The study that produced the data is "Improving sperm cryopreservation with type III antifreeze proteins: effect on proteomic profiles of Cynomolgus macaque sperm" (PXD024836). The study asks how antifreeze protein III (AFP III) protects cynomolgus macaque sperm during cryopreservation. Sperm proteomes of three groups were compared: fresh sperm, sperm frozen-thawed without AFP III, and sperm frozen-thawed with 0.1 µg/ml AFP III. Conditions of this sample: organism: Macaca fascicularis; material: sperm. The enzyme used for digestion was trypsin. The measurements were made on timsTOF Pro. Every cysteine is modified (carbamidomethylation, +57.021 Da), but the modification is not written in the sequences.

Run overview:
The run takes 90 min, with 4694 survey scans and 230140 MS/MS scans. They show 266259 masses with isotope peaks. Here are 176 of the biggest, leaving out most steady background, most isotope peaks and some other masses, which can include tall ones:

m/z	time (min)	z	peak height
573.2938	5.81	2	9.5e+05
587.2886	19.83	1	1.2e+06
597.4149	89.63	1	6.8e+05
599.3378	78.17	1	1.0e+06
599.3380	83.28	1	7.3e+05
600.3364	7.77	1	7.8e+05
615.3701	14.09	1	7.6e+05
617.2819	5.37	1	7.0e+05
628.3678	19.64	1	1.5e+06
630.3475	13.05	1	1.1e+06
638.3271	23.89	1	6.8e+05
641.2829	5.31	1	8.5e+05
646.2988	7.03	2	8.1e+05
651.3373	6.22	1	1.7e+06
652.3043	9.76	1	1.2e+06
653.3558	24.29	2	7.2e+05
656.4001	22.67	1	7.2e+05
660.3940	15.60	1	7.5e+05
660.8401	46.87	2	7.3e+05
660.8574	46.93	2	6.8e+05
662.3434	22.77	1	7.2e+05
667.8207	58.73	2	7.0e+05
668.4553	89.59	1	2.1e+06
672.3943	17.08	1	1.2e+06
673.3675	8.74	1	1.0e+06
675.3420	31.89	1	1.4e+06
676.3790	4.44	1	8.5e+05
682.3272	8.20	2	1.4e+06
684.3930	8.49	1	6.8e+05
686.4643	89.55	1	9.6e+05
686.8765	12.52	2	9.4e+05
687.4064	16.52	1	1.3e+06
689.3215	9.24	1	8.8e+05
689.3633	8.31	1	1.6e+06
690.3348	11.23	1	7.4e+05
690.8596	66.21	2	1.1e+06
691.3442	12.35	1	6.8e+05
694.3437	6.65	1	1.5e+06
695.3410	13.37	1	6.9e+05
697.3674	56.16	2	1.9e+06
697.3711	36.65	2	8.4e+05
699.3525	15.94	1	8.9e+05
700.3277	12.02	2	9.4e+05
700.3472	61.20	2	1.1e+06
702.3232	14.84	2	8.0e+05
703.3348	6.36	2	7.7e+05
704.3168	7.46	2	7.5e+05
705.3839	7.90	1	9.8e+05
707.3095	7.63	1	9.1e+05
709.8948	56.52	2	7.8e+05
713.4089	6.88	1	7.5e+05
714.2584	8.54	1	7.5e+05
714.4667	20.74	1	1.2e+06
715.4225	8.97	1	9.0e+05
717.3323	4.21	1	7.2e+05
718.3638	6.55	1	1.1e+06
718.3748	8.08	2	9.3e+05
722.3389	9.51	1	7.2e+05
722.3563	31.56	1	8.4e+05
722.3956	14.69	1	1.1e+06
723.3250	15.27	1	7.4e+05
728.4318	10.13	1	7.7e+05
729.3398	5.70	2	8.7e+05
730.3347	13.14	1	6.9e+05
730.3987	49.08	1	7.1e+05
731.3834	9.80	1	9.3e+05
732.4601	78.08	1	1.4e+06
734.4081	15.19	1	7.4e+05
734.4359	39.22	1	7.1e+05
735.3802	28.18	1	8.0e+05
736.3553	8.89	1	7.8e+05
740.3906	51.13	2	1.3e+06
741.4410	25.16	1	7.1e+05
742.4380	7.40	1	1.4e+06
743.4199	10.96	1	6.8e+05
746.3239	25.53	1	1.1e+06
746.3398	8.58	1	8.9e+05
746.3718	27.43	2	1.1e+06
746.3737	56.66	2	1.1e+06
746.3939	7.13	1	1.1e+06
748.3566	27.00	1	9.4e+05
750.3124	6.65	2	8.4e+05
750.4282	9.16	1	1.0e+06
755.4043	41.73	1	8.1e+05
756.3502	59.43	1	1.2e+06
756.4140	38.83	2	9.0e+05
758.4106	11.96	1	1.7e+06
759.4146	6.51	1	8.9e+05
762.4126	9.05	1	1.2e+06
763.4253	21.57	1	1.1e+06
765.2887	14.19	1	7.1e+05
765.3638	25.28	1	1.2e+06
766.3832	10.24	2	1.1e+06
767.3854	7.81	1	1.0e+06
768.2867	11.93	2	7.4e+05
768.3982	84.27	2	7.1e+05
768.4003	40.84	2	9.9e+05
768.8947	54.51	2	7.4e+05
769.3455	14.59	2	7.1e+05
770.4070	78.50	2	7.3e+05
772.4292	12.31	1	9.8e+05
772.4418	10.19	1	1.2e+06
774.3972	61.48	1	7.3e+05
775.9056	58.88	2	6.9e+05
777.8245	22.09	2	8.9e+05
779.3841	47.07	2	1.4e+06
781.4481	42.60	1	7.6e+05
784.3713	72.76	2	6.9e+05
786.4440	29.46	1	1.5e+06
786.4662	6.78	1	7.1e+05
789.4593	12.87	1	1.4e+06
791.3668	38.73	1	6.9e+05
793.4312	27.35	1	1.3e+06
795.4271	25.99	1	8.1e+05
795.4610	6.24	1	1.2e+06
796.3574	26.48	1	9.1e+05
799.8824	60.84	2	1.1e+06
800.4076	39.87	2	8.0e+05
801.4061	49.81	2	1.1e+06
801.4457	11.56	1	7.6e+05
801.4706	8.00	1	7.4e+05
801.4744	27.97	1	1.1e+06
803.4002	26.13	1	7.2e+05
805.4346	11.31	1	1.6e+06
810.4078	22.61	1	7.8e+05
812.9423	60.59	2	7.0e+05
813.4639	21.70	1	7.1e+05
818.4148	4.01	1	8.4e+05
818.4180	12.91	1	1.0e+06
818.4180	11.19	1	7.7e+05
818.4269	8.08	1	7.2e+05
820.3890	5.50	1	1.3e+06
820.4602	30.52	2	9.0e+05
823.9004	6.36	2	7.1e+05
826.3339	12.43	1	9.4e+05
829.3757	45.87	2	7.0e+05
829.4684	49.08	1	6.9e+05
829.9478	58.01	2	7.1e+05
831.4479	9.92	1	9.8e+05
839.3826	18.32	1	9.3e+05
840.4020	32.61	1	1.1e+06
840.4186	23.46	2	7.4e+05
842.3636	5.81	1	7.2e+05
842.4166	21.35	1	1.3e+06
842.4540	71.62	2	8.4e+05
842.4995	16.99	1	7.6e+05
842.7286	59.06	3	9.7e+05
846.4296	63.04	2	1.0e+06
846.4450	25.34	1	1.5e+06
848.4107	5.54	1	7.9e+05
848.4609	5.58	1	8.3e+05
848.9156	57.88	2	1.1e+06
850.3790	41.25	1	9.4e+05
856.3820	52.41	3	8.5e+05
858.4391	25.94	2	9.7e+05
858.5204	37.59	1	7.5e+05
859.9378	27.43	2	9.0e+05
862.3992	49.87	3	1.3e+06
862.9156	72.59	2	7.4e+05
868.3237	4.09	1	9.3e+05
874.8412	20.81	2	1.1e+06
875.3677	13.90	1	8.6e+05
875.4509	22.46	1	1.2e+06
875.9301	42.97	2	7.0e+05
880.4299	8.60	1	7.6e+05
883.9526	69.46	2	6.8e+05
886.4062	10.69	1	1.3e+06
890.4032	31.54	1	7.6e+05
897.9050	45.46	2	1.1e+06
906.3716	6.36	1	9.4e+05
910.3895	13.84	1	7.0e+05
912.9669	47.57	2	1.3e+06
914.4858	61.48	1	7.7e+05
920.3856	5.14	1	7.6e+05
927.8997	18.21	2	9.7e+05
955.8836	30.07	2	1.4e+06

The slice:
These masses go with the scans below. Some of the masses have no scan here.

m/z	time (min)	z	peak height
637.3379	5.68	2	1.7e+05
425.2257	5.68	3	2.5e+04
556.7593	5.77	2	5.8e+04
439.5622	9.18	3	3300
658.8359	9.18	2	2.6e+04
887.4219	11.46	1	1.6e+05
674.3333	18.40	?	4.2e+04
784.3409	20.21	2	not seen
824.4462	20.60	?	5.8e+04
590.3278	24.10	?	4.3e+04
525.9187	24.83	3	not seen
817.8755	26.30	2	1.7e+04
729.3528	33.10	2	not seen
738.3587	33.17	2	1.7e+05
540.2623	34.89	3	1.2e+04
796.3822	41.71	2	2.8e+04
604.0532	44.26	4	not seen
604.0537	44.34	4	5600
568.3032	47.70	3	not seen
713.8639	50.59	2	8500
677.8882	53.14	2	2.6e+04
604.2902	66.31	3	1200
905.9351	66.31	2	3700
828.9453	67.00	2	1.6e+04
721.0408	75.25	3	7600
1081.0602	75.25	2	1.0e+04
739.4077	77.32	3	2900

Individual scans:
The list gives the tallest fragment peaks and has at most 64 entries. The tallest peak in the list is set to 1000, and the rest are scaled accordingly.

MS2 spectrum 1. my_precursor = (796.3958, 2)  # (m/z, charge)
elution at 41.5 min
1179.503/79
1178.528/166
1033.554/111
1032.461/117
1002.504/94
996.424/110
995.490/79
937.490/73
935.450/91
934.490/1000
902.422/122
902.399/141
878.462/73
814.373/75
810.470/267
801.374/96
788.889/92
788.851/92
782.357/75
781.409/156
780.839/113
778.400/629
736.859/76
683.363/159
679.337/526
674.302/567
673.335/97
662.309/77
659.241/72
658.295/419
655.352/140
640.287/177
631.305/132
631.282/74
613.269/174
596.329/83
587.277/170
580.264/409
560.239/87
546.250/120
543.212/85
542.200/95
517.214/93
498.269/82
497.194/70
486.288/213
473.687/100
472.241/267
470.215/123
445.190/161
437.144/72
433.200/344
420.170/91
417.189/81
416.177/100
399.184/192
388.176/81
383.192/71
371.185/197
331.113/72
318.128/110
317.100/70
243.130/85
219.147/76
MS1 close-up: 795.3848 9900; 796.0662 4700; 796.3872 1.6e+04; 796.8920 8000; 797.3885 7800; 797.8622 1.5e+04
Labelled peaks: 934.490 (y9); 778.400 (y7); 679.337 (y6); 658.295 (b6); 580.264 (y5); 433.200 (y4); 640.287 (b6-H2O); 445.190 (b4); 1033.554 (y10); 416.177 (y4-NH3); 542.200 (b5-NH3); 243.130 (b2); 995.490 (b10-NH3); 662.309 (y6-NH3); 814.373 (b8)
Ranked matches:
1. LESDNVGVVVFGNDK (confidence 0.99)

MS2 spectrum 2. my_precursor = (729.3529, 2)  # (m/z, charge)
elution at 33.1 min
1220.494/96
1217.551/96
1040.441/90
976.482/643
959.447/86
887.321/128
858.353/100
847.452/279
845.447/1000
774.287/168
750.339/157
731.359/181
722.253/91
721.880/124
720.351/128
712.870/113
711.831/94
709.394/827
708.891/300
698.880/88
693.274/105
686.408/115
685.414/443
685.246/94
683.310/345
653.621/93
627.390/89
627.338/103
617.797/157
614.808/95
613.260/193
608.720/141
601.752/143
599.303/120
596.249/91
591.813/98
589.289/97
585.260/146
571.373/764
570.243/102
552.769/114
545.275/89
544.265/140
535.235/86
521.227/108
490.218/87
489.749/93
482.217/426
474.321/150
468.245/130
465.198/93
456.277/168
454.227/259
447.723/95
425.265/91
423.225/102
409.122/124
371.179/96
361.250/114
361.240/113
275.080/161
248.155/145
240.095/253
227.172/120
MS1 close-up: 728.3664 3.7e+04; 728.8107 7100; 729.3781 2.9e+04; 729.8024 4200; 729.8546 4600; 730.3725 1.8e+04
Labelled peaks: 845.447 (y7); 571.373 (y5); 976.482 (y8); 685.414 (y6); 482.217 (b4); 613.260 (b5); 474.321 (y4); 585.260 (a5); 248.155 (y2); 544.265 (y9-NH3++); 720.351 (p-H2O++); 887.321 (b7); 552.769 (y9++); 361.240 (y3); 423.225 (y7++); 959.447 (y8-NH3)
Ranked matches:
1. (pyro)-ELEQMCNPIITK (confidence 0.75)

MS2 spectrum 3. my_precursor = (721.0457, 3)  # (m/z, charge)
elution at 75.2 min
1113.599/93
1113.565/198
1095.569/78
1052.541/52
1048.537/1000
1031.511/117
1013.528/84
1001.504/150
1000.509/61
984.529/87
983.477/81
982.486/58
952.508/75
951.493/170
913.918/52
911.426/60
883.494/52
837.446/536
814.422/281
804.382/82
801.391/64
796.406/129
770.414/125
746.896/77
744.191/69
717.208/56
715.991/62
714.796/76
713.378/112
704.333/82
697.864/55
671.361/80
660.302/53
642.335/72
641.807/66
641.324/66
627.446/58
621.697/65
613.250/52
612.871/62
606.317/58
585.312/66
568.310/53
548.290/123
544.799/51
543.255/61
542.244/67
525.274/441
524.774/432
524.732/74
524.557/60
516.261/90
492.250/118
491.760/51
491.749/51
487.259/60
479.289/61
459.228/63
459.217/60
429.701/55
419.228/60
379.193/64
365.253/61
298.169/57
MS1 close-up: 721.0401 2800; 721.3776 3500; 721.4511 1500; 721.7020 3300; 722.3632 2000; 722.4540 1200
Labelled peaks: 1048.537 (y9); 837.446 (y7); 525.274 (y9++ 13C); 524.774 (y9++); 814.422 (b8); 951.493 (y8); 796.406 (b8-H2O); 1031.511 (y9-NH3); 713.378 (b7); 1113.599 (b10); 516.261 (y9-NH3++); 983.477 (b9-NH3); 1095.569 (b10-H2O); 585.312 (b6); 641.324 (y5); 379.193 (y3); 1000.509 (b9); 419.228 (y7++); 982.486 (b9-H2O); 298.169 (b3)
Ranked matches:
1. TPVLSSQTWLPNPVVYMTK (confidence 0.90)

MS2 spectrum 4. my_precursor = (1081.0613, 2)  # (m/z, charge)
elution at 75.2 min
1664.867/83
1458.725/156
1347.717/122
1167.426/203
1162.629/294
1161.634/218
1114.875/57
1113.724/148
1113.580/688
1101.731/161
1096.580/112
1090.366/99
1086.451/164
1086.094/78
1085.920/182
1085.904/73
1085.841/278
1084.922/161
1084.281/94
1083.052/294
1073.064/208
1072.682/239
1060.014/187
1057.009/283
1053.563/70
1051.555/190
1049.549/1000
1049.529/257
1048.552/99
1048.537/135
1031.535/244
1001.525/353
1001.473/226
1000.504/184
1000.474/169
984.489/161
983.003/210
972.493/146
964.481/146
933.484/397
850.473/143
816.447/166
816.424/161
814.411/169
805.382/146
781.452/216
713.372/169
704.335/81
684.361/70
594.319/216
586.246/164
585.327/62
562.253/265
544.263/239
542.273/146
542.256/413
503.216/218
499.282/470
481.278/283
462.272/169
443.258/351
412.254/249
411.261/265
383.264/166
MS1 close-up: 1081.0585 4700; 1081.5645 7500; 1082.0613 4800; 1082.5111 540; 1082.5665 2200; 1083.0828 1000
The same neutral mass as scan 3, at another charge and at about the same time. Shared peaks include that scan's b7, b9, b10 and y9.
Labelled peaks: 1113.580 (b10); 542.256 (y4); 933.484 (y8-H2O); 1162.629 (y10 13C); 411.261 (b4); 1031.535 (y9-NH3); 1161.634 (y10); 1000.504 (b9); 713.372 (b7); 383.264 (a4); 1347.717 (y11); 1096.580 (b10-NH3); 1048.552 (y9); 585.327 (b6)
Ranked matches:
1. TPVLSSQTWLPNPVVYMTK (confidence 0.90)

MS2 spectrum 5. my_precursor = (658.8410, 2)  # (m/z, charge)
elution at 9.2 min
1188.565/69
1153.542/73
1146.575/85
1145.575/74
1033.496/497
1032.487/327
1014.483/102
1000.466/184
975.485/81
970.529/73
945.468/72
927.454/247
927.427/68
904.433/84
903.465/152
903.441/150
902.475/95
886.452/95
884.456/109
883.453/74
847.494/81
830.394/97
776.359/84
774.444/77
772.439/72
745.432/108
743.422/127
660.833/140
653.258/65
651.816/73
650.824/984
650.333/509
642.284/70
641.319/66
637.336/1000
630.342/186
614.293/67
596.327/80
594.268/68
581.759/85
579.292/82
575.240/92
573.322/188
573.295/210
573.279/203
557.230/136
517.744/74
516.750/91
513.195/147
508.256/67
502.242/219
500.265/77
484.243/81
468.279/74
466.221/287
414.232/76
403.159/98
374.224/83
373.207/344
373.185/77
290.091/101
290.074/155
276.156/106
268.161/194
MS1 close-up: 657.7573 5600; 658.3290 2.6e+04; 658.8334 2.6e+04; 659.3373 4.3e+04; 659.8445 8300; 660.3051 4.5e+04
Labelled peaks: 650.333 (p-NH3++); 373.207 (y3); 1032.487 (y8); 927.454 (b7-NH3); 502.242 (y4); 573.295 (y9++); 268.161 (b2-NH3); 630.342 (y5); 903.465 (y7); 557.230 (b4-NH3); 743.422 (y6); 276.156 (y2); 1014.483 (y8-H2O); 516.750 (y8++); 1146.575 (y9 13C); 484.243 (y4-H2O); 414.232 (b3); 468.279 (int LKEP); 1145.575 (y9); 1153.542 (b9-NH3)
Ranked matches:
1. K(carb)LECLKEPEK (confidence 0.80)
2. (carb)-KLECLKEPEK (confidence 0.10)
The peaks do not settle the modification site.

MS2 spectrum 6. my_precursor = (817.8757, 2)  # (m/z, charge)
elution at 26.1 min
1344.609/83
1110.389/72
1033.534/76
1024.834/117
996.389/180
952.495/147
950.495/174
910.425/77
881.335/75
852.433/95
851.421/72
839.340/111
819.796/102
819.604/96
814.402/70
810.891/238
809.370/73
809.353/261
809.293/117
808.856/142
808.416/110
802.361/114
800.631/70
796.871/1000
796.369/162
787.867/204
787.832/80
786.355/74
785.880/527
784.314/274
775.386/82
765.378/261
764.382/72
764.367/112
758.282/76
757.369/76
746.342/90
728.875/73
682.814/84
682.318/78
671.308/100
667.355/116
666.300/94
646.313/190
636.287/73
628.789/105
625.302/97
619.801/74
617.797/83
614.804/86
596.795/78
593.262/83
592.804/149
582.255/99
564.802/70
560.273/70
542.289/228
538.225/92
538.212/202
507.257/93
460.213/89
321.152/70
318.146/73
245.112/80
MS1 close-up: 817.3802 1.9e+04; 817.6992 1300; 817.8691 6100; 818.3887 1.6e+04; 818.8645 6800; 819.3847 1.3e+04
Labelled peaks: 785.880 (p-CH4SO++); 784.314 (b7); 809.353 (p-H2O++ 13C); 646.313 (y10++); 950.495 (y7); 808.856 (p-H2O++); 538.225 (b5); 617.797 (y9++); 1033.534 (y8-CH4SO); 881.335 (b8-NH3); 809.370 (p-NH3++); 851.421 (y6); 321.152 (y2-NH3)
Ranked matches:
1. DIDGHM(ox)VNLDK(carb)YR (confidence 0.40)

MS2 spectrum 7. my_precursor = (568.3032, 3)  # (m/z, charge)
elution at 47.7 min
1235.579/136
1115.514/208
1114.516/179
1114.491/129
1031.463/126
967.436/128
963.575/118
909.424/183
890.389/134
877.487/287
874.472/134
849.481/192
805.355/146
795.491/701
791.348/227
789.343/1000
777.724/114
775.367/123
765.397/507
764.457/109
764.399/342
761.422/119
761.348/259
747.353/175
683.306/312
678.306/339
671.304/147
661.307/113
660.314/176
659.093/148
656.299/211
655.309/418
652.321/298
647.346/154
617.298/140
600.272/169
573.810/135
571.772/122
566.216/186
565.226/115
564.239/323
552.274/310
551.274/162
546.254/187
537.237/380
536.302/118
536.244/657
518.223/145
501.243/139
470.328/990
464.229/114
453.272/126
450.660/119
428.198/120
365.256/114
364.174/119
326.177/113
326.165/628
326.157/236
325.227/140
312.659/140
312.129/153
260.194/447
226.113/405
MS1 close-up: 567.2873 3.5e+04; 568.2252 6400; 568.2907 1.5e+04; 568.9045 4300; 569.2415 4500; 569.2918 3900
Labelled peaks: 470.328 (y4); 795.491 (y7); 260.194 (y2); 655.309 (a6); 683.306 (b6); 546.254 (b5); 551.274 (b10-NH3++); 617.298 (b11++); 453.272 (y8-H2O++); 326.177 (b3-H2O)
Ranked matches:
1. FT(-h2o)ISDHPQPIDPLLK (confidence 0.25)
2. FTIS(-h2o)DHPQPIDPLLK (confidence 0.05)
3. FTISD(-h2o)HPQPIDPLLK (confidence 0.05)
The peaks do not settle the modification site.

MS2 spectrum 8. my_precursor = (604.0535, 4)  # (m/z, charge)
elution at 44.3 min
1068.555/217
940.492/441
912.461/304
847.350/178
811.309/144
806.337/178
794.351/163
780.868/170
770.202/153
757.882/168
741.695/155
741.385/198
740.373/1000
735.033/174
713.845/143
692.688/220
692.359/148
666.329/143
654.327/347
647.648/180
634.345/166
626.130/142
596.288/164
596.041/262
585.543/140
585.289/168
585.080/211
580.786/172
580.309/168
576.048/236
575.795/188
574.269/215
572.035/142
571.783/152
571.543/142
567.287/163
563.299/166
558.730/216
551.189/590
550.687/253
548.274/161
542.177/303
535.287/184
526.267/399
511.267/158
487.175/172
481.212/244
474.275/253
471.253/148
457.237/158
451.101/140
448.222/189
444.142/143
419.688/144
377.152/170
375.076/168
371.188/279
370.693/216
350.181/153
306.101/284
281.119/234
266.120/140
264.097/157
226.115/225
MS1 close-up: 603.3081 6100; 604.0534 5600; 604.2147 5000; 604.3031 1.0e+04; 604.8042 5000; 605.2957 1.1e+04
Labelled peaks: 740.373 (y5); 940.492 (y7); 526.267 (y8-NH3++); 654.327 (y15+++); 912.461 (y14++); 474.275 (y3); 1068.555 (y8); 370.693 (y5++); 574.269 (b9++); 575.795 (y9-NH3++); 780.868 (b13++); 757.882 (y12-NH3++); 511.267 (y12+++)
Ranked matches:
1. NPQLHYEHQVVQSLHELWR (confidence 0.99)

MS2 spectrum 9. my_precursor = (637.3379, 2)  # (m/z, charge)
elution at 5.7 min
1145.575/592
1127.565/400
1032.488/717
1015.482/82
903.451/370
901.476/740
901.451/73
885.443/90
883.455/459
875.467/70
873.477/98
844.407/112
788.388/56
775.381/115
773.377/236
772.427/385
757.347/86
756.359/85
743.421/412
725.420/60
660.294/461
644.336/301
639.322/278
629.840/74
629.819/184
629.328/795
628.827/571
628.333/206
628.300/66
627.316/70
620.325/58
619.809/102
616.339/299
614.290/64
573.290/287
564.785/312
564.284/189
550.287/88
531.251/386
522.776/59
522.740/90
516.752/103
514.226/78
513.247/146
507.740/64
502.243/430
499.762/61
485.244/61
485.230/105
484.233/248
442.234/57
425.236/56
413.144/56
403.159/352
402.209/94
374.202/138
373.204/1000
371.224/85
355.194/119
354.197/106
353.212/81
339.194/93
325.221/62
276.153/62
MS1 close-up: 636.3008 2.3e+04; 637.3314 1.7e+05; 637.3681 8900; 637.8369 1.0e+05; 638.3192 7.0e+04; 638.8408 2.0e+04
Labelled peaks: 373.204 (y3); 629.328 (p-NH3++ 13C); 901.476 (b7); 1032.488 (y8); 1145.575 (y9); 628.827 (p-NH3++); 883.455 (b7-H2O); 502.243 (y4); 743.421 (y6); 1127.565 (b9); 531.251 (b4); 772.427 (b6); 903.451 (y7); 403.159 (int LEC); 564.785 (y9-NH3++); 644.336 (b5); 616.339 (a5); 573.290 (y9++); 484.233 (y4-H2O); 628.333 (p-H2O++); 564.284 (b9++); 513.247 (b4-H2O); 355.194 (y3-H2O); 354.197 (b3-NH3); 516.752 (y8++); 873.477 (a7); 402.209 (int CLK); 885.443 (y7-H2O); 371.224 (b3); 353.212 (b3-H2O); 514.226 (b4-NH3); 627.316 (b5-NH3); 507.740 (y8-H2O++); 276.153 (y2); 499.762 (b8++); 725.420 (y6-H2O); 442.234 (b7-H2O++)
Ranked matches:
1. KLECLKEPEK (confidence 0.99)

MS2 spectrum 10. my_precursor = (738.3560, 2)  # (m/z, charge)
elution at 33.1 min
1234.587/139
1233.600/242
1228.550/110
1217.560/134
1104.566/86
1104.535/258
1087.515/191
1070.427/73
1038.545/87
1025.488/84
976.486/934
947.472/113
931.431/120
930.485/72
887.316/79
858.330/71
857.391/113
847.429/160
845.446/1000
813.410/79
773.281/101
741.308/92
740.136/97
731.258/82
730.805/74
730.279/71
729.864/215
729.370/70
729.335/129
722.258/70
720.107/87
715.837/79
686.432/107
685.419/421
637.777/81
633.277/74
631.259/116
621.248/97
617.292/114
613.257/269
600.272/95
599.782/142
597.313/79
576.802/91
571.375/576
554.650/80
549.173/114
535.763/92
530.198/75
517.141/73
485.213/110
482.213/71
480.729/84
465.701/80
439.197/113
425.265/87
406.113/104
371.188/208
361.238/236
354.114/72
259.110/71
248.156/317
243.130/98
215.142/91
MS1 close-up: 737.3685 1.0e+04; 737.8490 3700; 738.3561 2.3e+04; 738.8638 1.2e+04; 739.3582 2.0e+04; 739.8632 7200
Labelled peaks: 845.446 (y7); 976.486 (y8); 571.375 (y5); 685.419 (y6); 248.156 (y2); 613.257 (b5-H2O); 1233.600 (y10); 361.238 (y3); 729.864 (p-NH3++); 371.188 (int LEQ); 1087.515 (y9-NH3); 631.259 (b5); 549.173 (int EQMC); 617.292 (y10++); 485.213 (int CNPI); 1228.550 (b10); 773.281 (b6-H2O); 243.130 (b2); 215.142 (a2); 1104.566 (y9); 887.316 (b7-H2O); 482.213 (b4-H2O); 729.370 (p-H2O++)
Ranked matches:
1. ELEQMCNPIITK (confidence 0.99)

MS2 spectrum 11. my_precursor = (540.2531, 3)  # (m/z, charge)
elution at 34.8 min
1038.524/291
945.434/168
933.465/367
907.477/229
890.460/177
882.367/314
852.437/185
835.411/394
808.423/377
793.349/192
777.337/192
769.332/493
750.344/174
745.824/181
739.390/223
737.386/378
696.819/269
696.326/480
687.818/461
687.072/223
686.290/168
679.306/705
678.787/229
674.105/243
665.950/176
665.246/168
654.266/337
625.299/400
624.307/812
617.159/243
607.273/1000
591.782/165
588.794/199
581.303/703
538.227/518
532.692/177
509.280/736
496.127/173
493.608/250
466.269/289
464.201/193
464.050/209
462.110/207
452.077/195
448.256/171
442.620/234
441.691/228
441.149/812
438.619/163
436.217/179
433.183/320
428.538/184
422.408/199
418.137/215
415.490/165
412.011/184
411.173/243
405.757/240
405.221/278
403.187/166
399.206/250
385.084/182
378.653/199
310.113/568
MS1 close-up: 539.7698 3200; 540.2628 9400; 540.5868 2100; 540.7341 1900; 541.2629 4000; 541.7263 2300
Labelled peaks: 607.273 (y4-NH3); 624.307 (y4); 509.280 (y3); 310.113 (int DGH); 538.227 (b5); 737.386 (y5); 933.465 (y7-NH3); 433.183 (b8-NH3++); 882.367 (b8); 441.691 (b8++)
Ranked matches:
1. DIDGHMVNLDK(carb)YR (confidence 0.40)

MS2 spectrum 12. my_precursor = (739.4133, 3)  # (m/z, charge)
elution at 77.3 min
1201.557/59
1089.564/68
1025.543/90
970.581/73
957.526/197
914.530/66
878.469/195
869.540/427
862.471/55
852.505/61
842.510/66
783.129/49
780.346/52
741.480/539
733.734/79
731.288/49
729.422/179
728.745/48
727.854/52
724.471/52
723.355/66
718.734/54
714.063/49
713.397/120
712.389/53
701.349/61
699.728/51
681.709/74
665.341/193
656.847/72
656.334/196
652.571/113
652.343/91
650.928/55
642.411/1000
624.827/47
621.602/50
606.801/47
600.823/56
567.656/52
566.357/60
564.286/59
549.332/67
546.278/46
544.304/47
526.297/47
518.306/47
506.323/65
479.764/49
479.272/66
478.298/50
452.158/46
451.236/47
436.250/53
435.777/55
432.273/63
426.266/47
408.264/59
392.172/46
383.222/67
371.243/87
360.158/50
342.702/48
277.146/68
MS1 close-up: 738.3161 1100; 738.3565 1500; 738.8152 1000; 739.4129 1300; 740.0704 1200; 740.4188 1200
Labelled peaks: 642.411 (y6); 741.480 (y7); 869.540 (y8); 957.526 (b8); 665.341 (b12-H2O++); 729.422 (b6); 371.243 (y7++); 733.734 (p-NH3+++); 970.581 (y9); 383.222 (int PLAT); 549.332 (b5-NH3); 479.272 (b8++); 842.510 (b7); 432.273 (y4); 852.505 (y8-NH3); 566.357 (b5); 564.286 (b10-H2O++); 712.389 (b6-NH3); 360.158 (int LDM); 426.266 (y8-H2O++)
Ranked matches:
1. LPALK(carb)YLDMGTTQVPLATLK (confidence 0.35)

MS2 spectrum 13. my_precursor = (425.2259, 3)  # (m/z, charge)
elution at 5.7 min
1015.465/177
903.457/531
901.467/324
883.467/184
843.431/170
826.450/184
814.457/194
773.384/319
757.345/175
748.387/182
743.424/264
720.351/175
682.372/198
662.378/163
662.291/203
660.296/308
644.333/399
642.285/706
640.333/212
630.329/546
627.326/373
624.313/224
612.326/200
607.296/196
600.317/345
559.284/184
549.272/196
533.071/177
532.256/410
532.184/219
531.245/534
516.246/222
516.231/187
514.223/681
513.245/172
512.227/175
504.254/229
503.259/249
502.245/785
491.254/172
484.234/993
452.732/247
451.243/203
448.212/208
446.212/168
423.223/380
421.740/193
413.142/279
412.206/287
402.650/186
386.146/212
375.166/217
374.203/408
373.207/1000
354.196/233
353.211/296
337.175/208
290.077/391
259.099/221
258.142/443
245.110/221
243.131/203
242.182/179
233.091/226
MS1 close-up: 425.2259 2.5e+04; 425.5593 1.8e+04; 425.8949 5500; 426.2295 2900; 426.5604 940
The same neutral mass as scan 9, in a different charge state and at about the same time. Shared peaks include scan 9's b4, b5, b7, y3, y4, y6 and y7.
Labelled peaks: 373.207 (y3); 484.234 (y4-H2O); 502.245 (y4); 514.223 (b4-NH3); 630.329 (y5); 531.245 (b4); 903.457 (y7); 258.142 (y2-H2O); 644.333 (b5); 627.326 (b5-NH3); 901.467 (b7); 353.211 (b3-H2O); 743.424 (y6); 503.259 (a4); 354.196 (b3-NH3); 516.246 (int LECL); 451.243 (b7++); 612.326 (y5-H2O); 883.467 (b7-H2O); 242.182 (b2); 1015.465 (y8-NH3); 491.254 (b8-NH3++); 513.245 (b4-H2O)
Ranked matches:
1. KLECLKEPEK (confidence 0.99)

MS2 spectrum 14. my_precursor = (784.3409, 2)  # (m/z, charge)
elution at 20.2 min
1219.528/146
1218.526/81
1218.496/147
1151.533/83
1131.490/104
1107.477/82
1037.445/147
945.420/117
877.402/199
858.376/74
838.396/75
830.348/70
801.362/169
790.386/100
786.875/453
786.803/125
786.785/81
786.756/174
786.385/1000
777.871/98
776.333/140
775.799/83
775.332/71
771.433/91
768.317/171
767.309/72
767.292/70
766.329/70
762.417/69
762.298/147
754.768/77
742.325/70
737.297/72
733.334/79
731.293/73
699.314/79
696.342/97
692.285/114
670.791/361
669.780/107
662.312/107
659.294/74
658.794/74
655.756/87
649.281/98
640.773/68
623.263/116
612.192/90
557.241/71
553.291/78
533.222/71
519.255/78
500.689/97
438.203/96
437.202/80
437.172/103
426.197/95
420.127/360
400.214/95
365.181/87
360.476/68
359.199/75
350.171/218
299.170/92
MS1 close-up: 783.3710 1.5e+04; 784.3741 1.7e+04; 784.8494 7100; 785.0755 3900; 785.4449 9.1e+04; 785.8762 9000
Labelled peaks: 350.171 (y3); 801.362 (b8); 945.420 (b10); 623.263 (y6); 692.285 (y7-H2O); 1131.490 (b12); 649.281 (b14-H2O++); 1218.526 (b13); 437.202 (y4); 767.309 (y8); 557.241 (b12-H2O++); 775.332 (p-H2O++)
Ranked matches:
1. THSTSSSLGSGESPFS (confidence 0.30)
2. THSTSSSIGSGESPFS (confidence 0.30)
The I/L forms fit the peaks equally well.

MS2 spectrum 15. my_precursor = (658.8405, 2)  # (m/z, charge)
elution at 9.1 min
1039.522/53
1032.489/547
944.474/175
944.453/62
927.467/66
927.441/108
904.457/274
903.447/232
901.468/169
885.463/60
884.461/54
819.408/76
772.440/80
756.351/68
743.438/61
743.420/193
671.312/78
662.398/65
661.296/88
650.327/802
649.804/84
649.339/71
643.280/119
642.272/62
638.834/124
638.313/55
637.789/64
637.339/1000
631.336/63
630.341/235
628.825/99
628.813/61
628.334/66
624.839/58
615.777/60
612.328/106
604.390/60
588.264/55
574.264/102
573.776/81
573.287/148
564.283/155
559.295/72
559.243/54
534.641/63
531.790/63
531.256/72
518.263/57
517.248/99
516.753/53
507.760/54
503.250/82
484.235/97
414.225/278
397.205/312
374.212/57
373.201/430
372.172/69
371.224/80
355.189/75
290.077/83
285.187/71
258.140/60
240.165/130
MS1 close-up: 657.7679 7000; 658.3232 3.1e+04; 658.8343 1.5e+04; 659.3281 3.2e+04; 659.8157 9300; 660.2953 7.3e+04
Relative to scan 9, this peptide measures about 43.01 Da heavier. Shared peaks include that scan's y3, y6, y7, y8, y8++ and y9++. Moved by the same mass: that scan's b3 to 414.225, b4 to 574.264, b7 to 944.474.
Labelled peaks: 650.327 (p-NH3++); 1032.489 (y8); 373.201 (y3); 397.205 (b3-NH3); 414.225 (b3); 630.341 (y5); 903.447 (y7); 944.474 (b7); 564.283 (y9-H2O++); 573.287 (y9++); 612.328 (y5-H2O); 574.264 (b4); 484.235 (y4-H2O); 290.077 (int EC); 371.224 (int LKE); 355.189 (y3-H2O); 285.187 (b2); 927.467 (b7-NH3); 743.438 (y6); 885.463 (y7-H2O); 258.140 (y2-H2O); 507.760 (y8-H2O++); 516.753 (y8++)
Ranked matches:
1. K(carb)LECLKEPEK (confidence 0.90)

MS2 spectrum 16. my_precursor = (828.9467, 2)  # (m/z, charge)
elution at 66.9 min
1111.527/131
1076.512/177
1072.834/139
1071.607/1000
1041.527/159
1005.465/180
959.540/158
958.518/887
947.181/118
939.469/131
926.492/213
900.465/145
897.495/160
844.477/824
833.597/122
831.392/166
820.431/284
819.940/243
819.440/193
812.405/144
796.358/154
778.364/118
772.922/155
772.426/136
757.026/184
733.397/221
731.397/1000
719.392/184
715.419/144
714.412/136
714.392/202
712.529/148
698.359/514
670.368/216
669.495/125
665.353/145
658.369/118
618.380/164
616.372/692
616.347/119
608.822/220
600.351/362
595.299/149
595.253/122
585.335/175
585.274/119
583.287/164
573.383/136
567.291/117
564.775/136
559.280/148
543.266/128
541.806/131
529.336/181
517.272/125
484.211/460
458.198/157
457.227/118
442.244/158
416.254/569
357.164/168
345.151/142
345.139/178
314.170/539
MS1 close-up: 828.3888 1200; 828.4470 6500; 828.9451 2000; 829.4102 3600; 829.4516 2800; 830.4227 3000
Labelled peaks: 731.397 (y6); 1071.607 (y9); 958.518 (y8); 844.477 (y7); 616.372 (y5); 416.254 (y3); 820.431 (p-NH3++); 819.940 (p-H2O++); 670.368 (y11-H2O++); 926.492 (b8); 529.336 (y4); 1041.527 (b9); 564.775 (b10++); 1111.527 (b10-NH3)
Ranked matches:
1. ADLDK(carb)LNIDSIIQR (confidence 0.60)
2. (carb)-ADLDKLNIDSIIQR (confidence 0.15)
3. (carb)-ADIDKLNIDSIIQR (confidence 0.15)

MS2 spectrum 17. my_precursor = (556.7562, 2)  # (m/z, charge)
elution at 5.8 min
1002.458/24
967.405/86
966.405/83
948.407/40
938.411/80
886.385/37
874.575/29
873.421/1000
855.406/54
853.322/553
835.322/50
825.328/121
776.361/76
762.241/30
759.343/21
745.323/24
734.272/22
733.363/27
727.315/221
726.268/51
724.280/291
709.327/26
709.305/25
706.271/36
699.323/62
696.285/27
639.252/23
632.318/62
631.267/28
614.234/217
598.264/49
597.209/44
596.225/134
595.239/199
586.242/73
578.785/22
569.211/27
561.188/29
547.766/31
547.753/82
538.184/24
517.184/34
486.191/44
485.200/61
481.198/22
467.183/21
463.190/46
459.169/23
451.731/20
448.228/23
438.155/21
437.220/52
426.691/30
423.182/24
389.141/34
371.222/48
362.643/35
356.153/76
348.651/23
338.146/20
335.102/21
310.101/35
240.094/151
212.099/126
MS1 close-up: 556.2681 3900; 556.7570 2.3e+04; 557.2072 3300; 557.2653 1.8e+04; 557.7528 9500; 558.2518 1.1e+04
Labelled peaks: 873.421 (y8); 853.322 (b8); 724.280 (b7); 614.234 (int PGSNEE); 595.239 (b6); 240.094 (b2); 212.099 (a2); 825.328 (a8); 967.405 (b9 13C); 966.405 (b9); 547.753 (p-H2O++); 938.411 (a9); 356.153 (int PGSN); 632.318 (y5); 855.406 (y8-H2O); 371.222 (y3-H2O); 463.190 (b5-H2O); 706.271 (b7-H2O); 696.285 (a7); 481.198 (b5); 759.343 (y7-NH3)
Ranked matches:
1. QE(-h2o)PGSNEEIK (confidence 0.80)

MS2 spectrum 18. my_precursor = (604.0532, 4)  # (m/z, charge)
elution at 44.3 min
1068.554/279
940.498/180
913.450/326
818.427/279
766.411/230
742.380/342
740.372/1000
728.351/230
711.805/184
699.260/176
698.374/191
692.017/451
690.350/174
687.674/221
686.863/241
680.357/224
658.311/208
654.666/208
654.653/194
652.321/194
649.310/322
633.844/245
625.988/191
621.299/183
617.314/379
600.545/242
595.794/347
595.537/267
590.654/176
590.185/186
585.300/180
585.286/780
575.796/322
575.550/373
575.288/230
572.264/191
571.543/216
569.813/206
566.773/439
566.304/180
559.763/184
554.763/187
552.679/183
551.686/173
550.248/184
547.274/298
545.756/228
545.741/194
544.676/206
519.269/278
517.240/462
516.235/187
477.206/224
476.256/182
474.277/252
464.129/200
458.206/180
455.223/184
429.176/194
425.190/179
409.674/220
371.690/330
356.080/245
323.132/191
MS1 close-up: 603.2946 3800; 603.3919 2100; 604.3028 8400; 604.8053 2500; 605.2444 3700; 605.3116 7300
Same precursor as scan 8 and at about the same time. Recurring here: scan 8's y3, y5, y7 and y8.
Labelled peaks: 740.372 (y5); 692.017 (y16+++); 575.796 (y9-NH3++); 1068.554 (y8); 474.277 (y3); 633.844 (y10++); 728.351 (b12-H2O++); 766.411 (y12++); 323.132 (b3-NH3); 476.256 (int PQLH); 585.300 (y4-H2O); 940.498 (y7)
Ranked matches:
1. NPQLHYEHQVVQSLHELWR (confidence 0.90)

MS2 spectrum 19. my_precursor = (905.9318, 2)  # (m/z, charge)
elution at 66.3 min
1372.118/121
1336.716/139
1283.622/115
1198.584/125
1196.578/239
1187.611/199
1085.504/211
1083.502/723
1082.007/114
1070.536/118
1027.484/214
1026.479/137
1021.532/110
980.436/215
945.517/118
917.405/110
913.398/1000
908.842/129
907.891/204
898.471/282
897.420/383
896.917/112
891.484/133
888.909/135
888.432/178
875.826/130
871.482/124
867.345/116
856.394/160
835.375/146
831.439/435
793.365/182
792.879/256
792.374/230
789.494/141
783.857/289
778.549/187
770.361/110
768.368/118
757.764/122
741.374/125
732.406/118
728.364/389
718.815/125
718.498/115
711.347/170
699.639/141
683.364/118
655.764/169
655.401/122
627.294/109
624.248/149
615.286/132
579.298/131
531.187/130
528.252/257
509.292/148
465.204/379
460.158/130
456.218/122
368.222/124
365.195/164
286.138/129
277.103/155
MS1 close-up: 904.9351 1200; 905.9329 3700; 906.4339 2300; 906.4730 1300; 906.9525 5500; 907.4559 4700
Labelled peaks: 913.398 (y8); 1083.502 (y10); 728.364 (b6); 897.420 (p-NH3++); 465.204 (y4); 783.857 (y14-NH3++); 898.471 (b8); 528.252 (b4); 792.879 (y14++ 13C); 1196.578 (y11); 792.374 (y14++); 711.347 (b6-NH3); 856.394 (y7); 1026.479 (y9); 615.286 (b5); 286.138 (int IGD); 768.368 (b7-NH3); 1070.536 (b10); 1283.622 (y12); 896.917 (p-H2O++)
Ranked matches:
1. LNWNSLGIGDYITGCK (confidence 0.99)

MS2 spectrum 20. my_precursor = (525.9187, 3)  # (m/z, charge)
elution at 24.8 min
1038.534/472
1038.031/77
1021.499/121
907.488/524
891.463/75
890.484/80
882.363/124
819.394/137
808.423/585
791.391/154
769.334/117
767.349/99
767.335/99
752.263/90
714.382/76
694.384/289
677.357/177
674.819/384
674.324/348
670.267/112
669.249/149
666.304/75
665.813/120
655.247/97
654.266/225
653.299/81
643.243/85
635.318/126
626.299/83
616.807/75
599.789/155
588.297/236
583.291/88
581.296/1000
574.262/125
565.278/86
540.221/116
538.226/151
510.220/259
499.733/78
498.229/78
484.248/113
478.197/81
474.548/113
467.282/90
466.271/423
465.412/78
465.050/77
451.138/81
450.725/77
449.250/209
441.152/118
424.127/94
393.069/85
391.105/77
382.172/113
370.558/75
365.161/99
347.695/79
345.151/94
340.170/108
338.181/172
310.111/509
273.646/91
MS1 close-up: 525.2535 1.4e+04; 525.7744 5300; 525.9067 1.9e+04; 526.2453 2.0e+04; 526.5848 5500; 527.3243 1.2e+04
Labelled peaks: 581.296 (y4); 808.423 (y6); 907.488 (y7); 310.111 (int DGH); 1038.534 (y8); 466.271 (y3); 674.324 (y11++); 694.384 (y5); 588.297 (y9++); 449.250 (y3-NH3); 677.357 (y5-NH3); 338.181 (y2); 791.391 (y6-NH3); 538.226 (b5); 669.249 (b6); 882.363 (b8); 1021.499 (y8-NH3); 665.813 (y11-NH3++); 441.152 (int DGHM); 890.484 (y7-NH3); 347.695 (y5++); 498.229 (b9++); 616.807 (y10++)
Ranked matches:
1. DIDGHMVNLDKYR (confidence 0.99)

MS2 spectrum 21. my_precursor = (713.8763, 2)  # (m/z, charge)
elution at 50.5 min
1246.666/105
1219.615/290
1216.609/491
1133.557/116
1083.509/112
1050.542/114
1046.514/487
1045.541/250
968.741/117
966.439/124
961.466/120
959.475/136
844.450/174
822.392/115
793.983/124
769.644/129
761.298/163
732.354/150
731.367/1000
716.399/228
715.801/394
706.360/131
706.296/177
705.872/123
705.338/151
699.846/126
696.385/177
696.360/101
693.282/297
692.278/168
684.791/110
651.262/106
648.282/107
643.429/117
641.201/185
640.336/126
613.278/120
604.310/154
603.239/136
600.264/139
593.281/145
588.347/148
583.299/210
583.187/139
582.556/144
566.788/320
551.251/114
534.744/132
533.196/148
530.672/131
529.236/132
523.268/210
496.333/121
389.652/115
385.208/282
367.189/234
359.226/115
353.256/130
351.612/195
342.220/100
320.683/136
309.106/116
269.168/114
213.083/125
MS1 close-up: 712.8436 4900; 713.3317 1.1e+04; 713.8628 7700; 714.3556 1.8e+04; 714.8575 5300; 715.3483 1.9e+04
Labelled peaks: 731.367 (y7); 1216.609 (y12); 1046.514 (y10); 583.299 (b6); 696.385 (b7); 844.450 (y8); 959.475 (y9); 1050.542 (b11)
Ranked matches:
1. PIGLSDIPGEAMVK (confidence 0.90)

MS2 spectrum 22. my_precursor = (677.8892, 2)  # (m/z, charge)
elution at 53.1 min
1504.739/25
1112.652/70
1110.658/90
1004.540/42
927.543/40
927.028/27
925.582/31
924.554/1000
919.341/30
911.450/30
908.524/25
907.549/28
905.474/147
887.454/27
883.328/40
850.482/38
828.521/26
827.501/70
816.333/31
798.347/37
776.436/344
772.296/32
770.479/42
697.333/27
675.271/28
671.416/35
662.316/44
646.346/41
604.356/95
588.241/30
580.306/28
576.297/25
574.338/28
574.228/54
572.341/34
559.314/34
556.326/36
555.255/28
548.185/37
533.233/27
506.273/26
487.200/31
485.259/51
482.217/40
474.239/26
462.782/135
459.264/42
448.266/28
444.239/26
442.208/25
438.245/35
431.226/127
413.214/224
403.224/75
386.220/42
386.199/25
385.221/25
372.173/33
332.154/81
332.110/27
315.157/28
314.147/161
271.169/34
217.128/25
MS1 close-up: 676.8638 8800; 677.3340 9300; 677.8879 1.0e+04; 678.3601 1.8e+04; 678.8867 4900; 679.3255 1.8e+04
Labelled peaks: 924.554 (y9); 413.214 (b4-H2O); 314.147 (b3-H2O); 462.782 (y9++); 431.226 (b4); 604.356 (y12++); 1110.658 (y11); 332.154 (b3); 827.501 (y8); 459.264 (y4); 770.479 (y7); 671.416 (y6); 572.341 (y5); 217.128 (a2)
Ranked matches:
1. FPSVPGVVIQGVR (confidence 0.99)

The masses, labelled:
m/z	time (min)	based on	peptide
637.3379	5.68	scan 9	KLECLKEPEK
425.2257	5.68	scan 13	KLECLKEPEK
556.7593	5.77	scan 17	QE(-h2o)PGSNEEIK (uncertain)
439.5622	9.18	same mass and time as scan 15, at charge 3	K(carb)LECLKEPEK
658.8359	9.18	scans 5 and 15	K(carb)LECLKEPEK
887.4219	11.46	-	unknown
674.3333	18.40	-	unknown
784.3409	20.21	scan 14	THSTSSSLGSGESPFS (only a guess)
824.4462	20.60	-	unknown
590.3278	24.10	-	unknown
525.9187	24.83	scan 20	DIDGHMVNLDKYR
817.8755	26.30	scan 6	DIDGHM(ox)VNLDK(carb)YR (only a guess)
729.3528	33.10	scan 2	(pyro)-ELEQMCNPIITK (uncertain)
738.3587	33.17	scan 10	ELEQMCNPIITK
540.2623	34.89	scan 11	DIDGHMVNLDK(carb)YR (only a guess)
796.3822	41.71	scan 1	LESDNVGVVVFGNDK
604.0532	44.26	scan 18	NPQLHYEHQVVQSLHELWR
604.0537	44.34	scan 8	NPQLHYEHQVVQSLHELWR
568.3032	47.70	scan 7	FT(-h2o)ISDHPQPIDPLLK (only a guess)
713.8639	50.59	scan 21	PIGLSDIPGEAMVK
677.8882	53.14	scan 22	FPSVPGVVIQGVR
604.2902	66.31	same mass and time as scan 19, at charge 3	LNWNSLGIGDYITGCK
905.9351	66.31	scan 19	LNWNSLGIGDYITGCK
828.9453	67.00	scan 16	ADLDK(carb)LNIDSIIQR (site uncertain)
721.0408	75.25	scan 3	TPVLSSQTWLPNPVVYMTK
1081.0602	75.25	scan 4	TPVLSSQTWLPNPVVYMTK
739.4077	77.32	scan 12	LPALK(carb)YLDMGTTQVPLATLK (only a guess)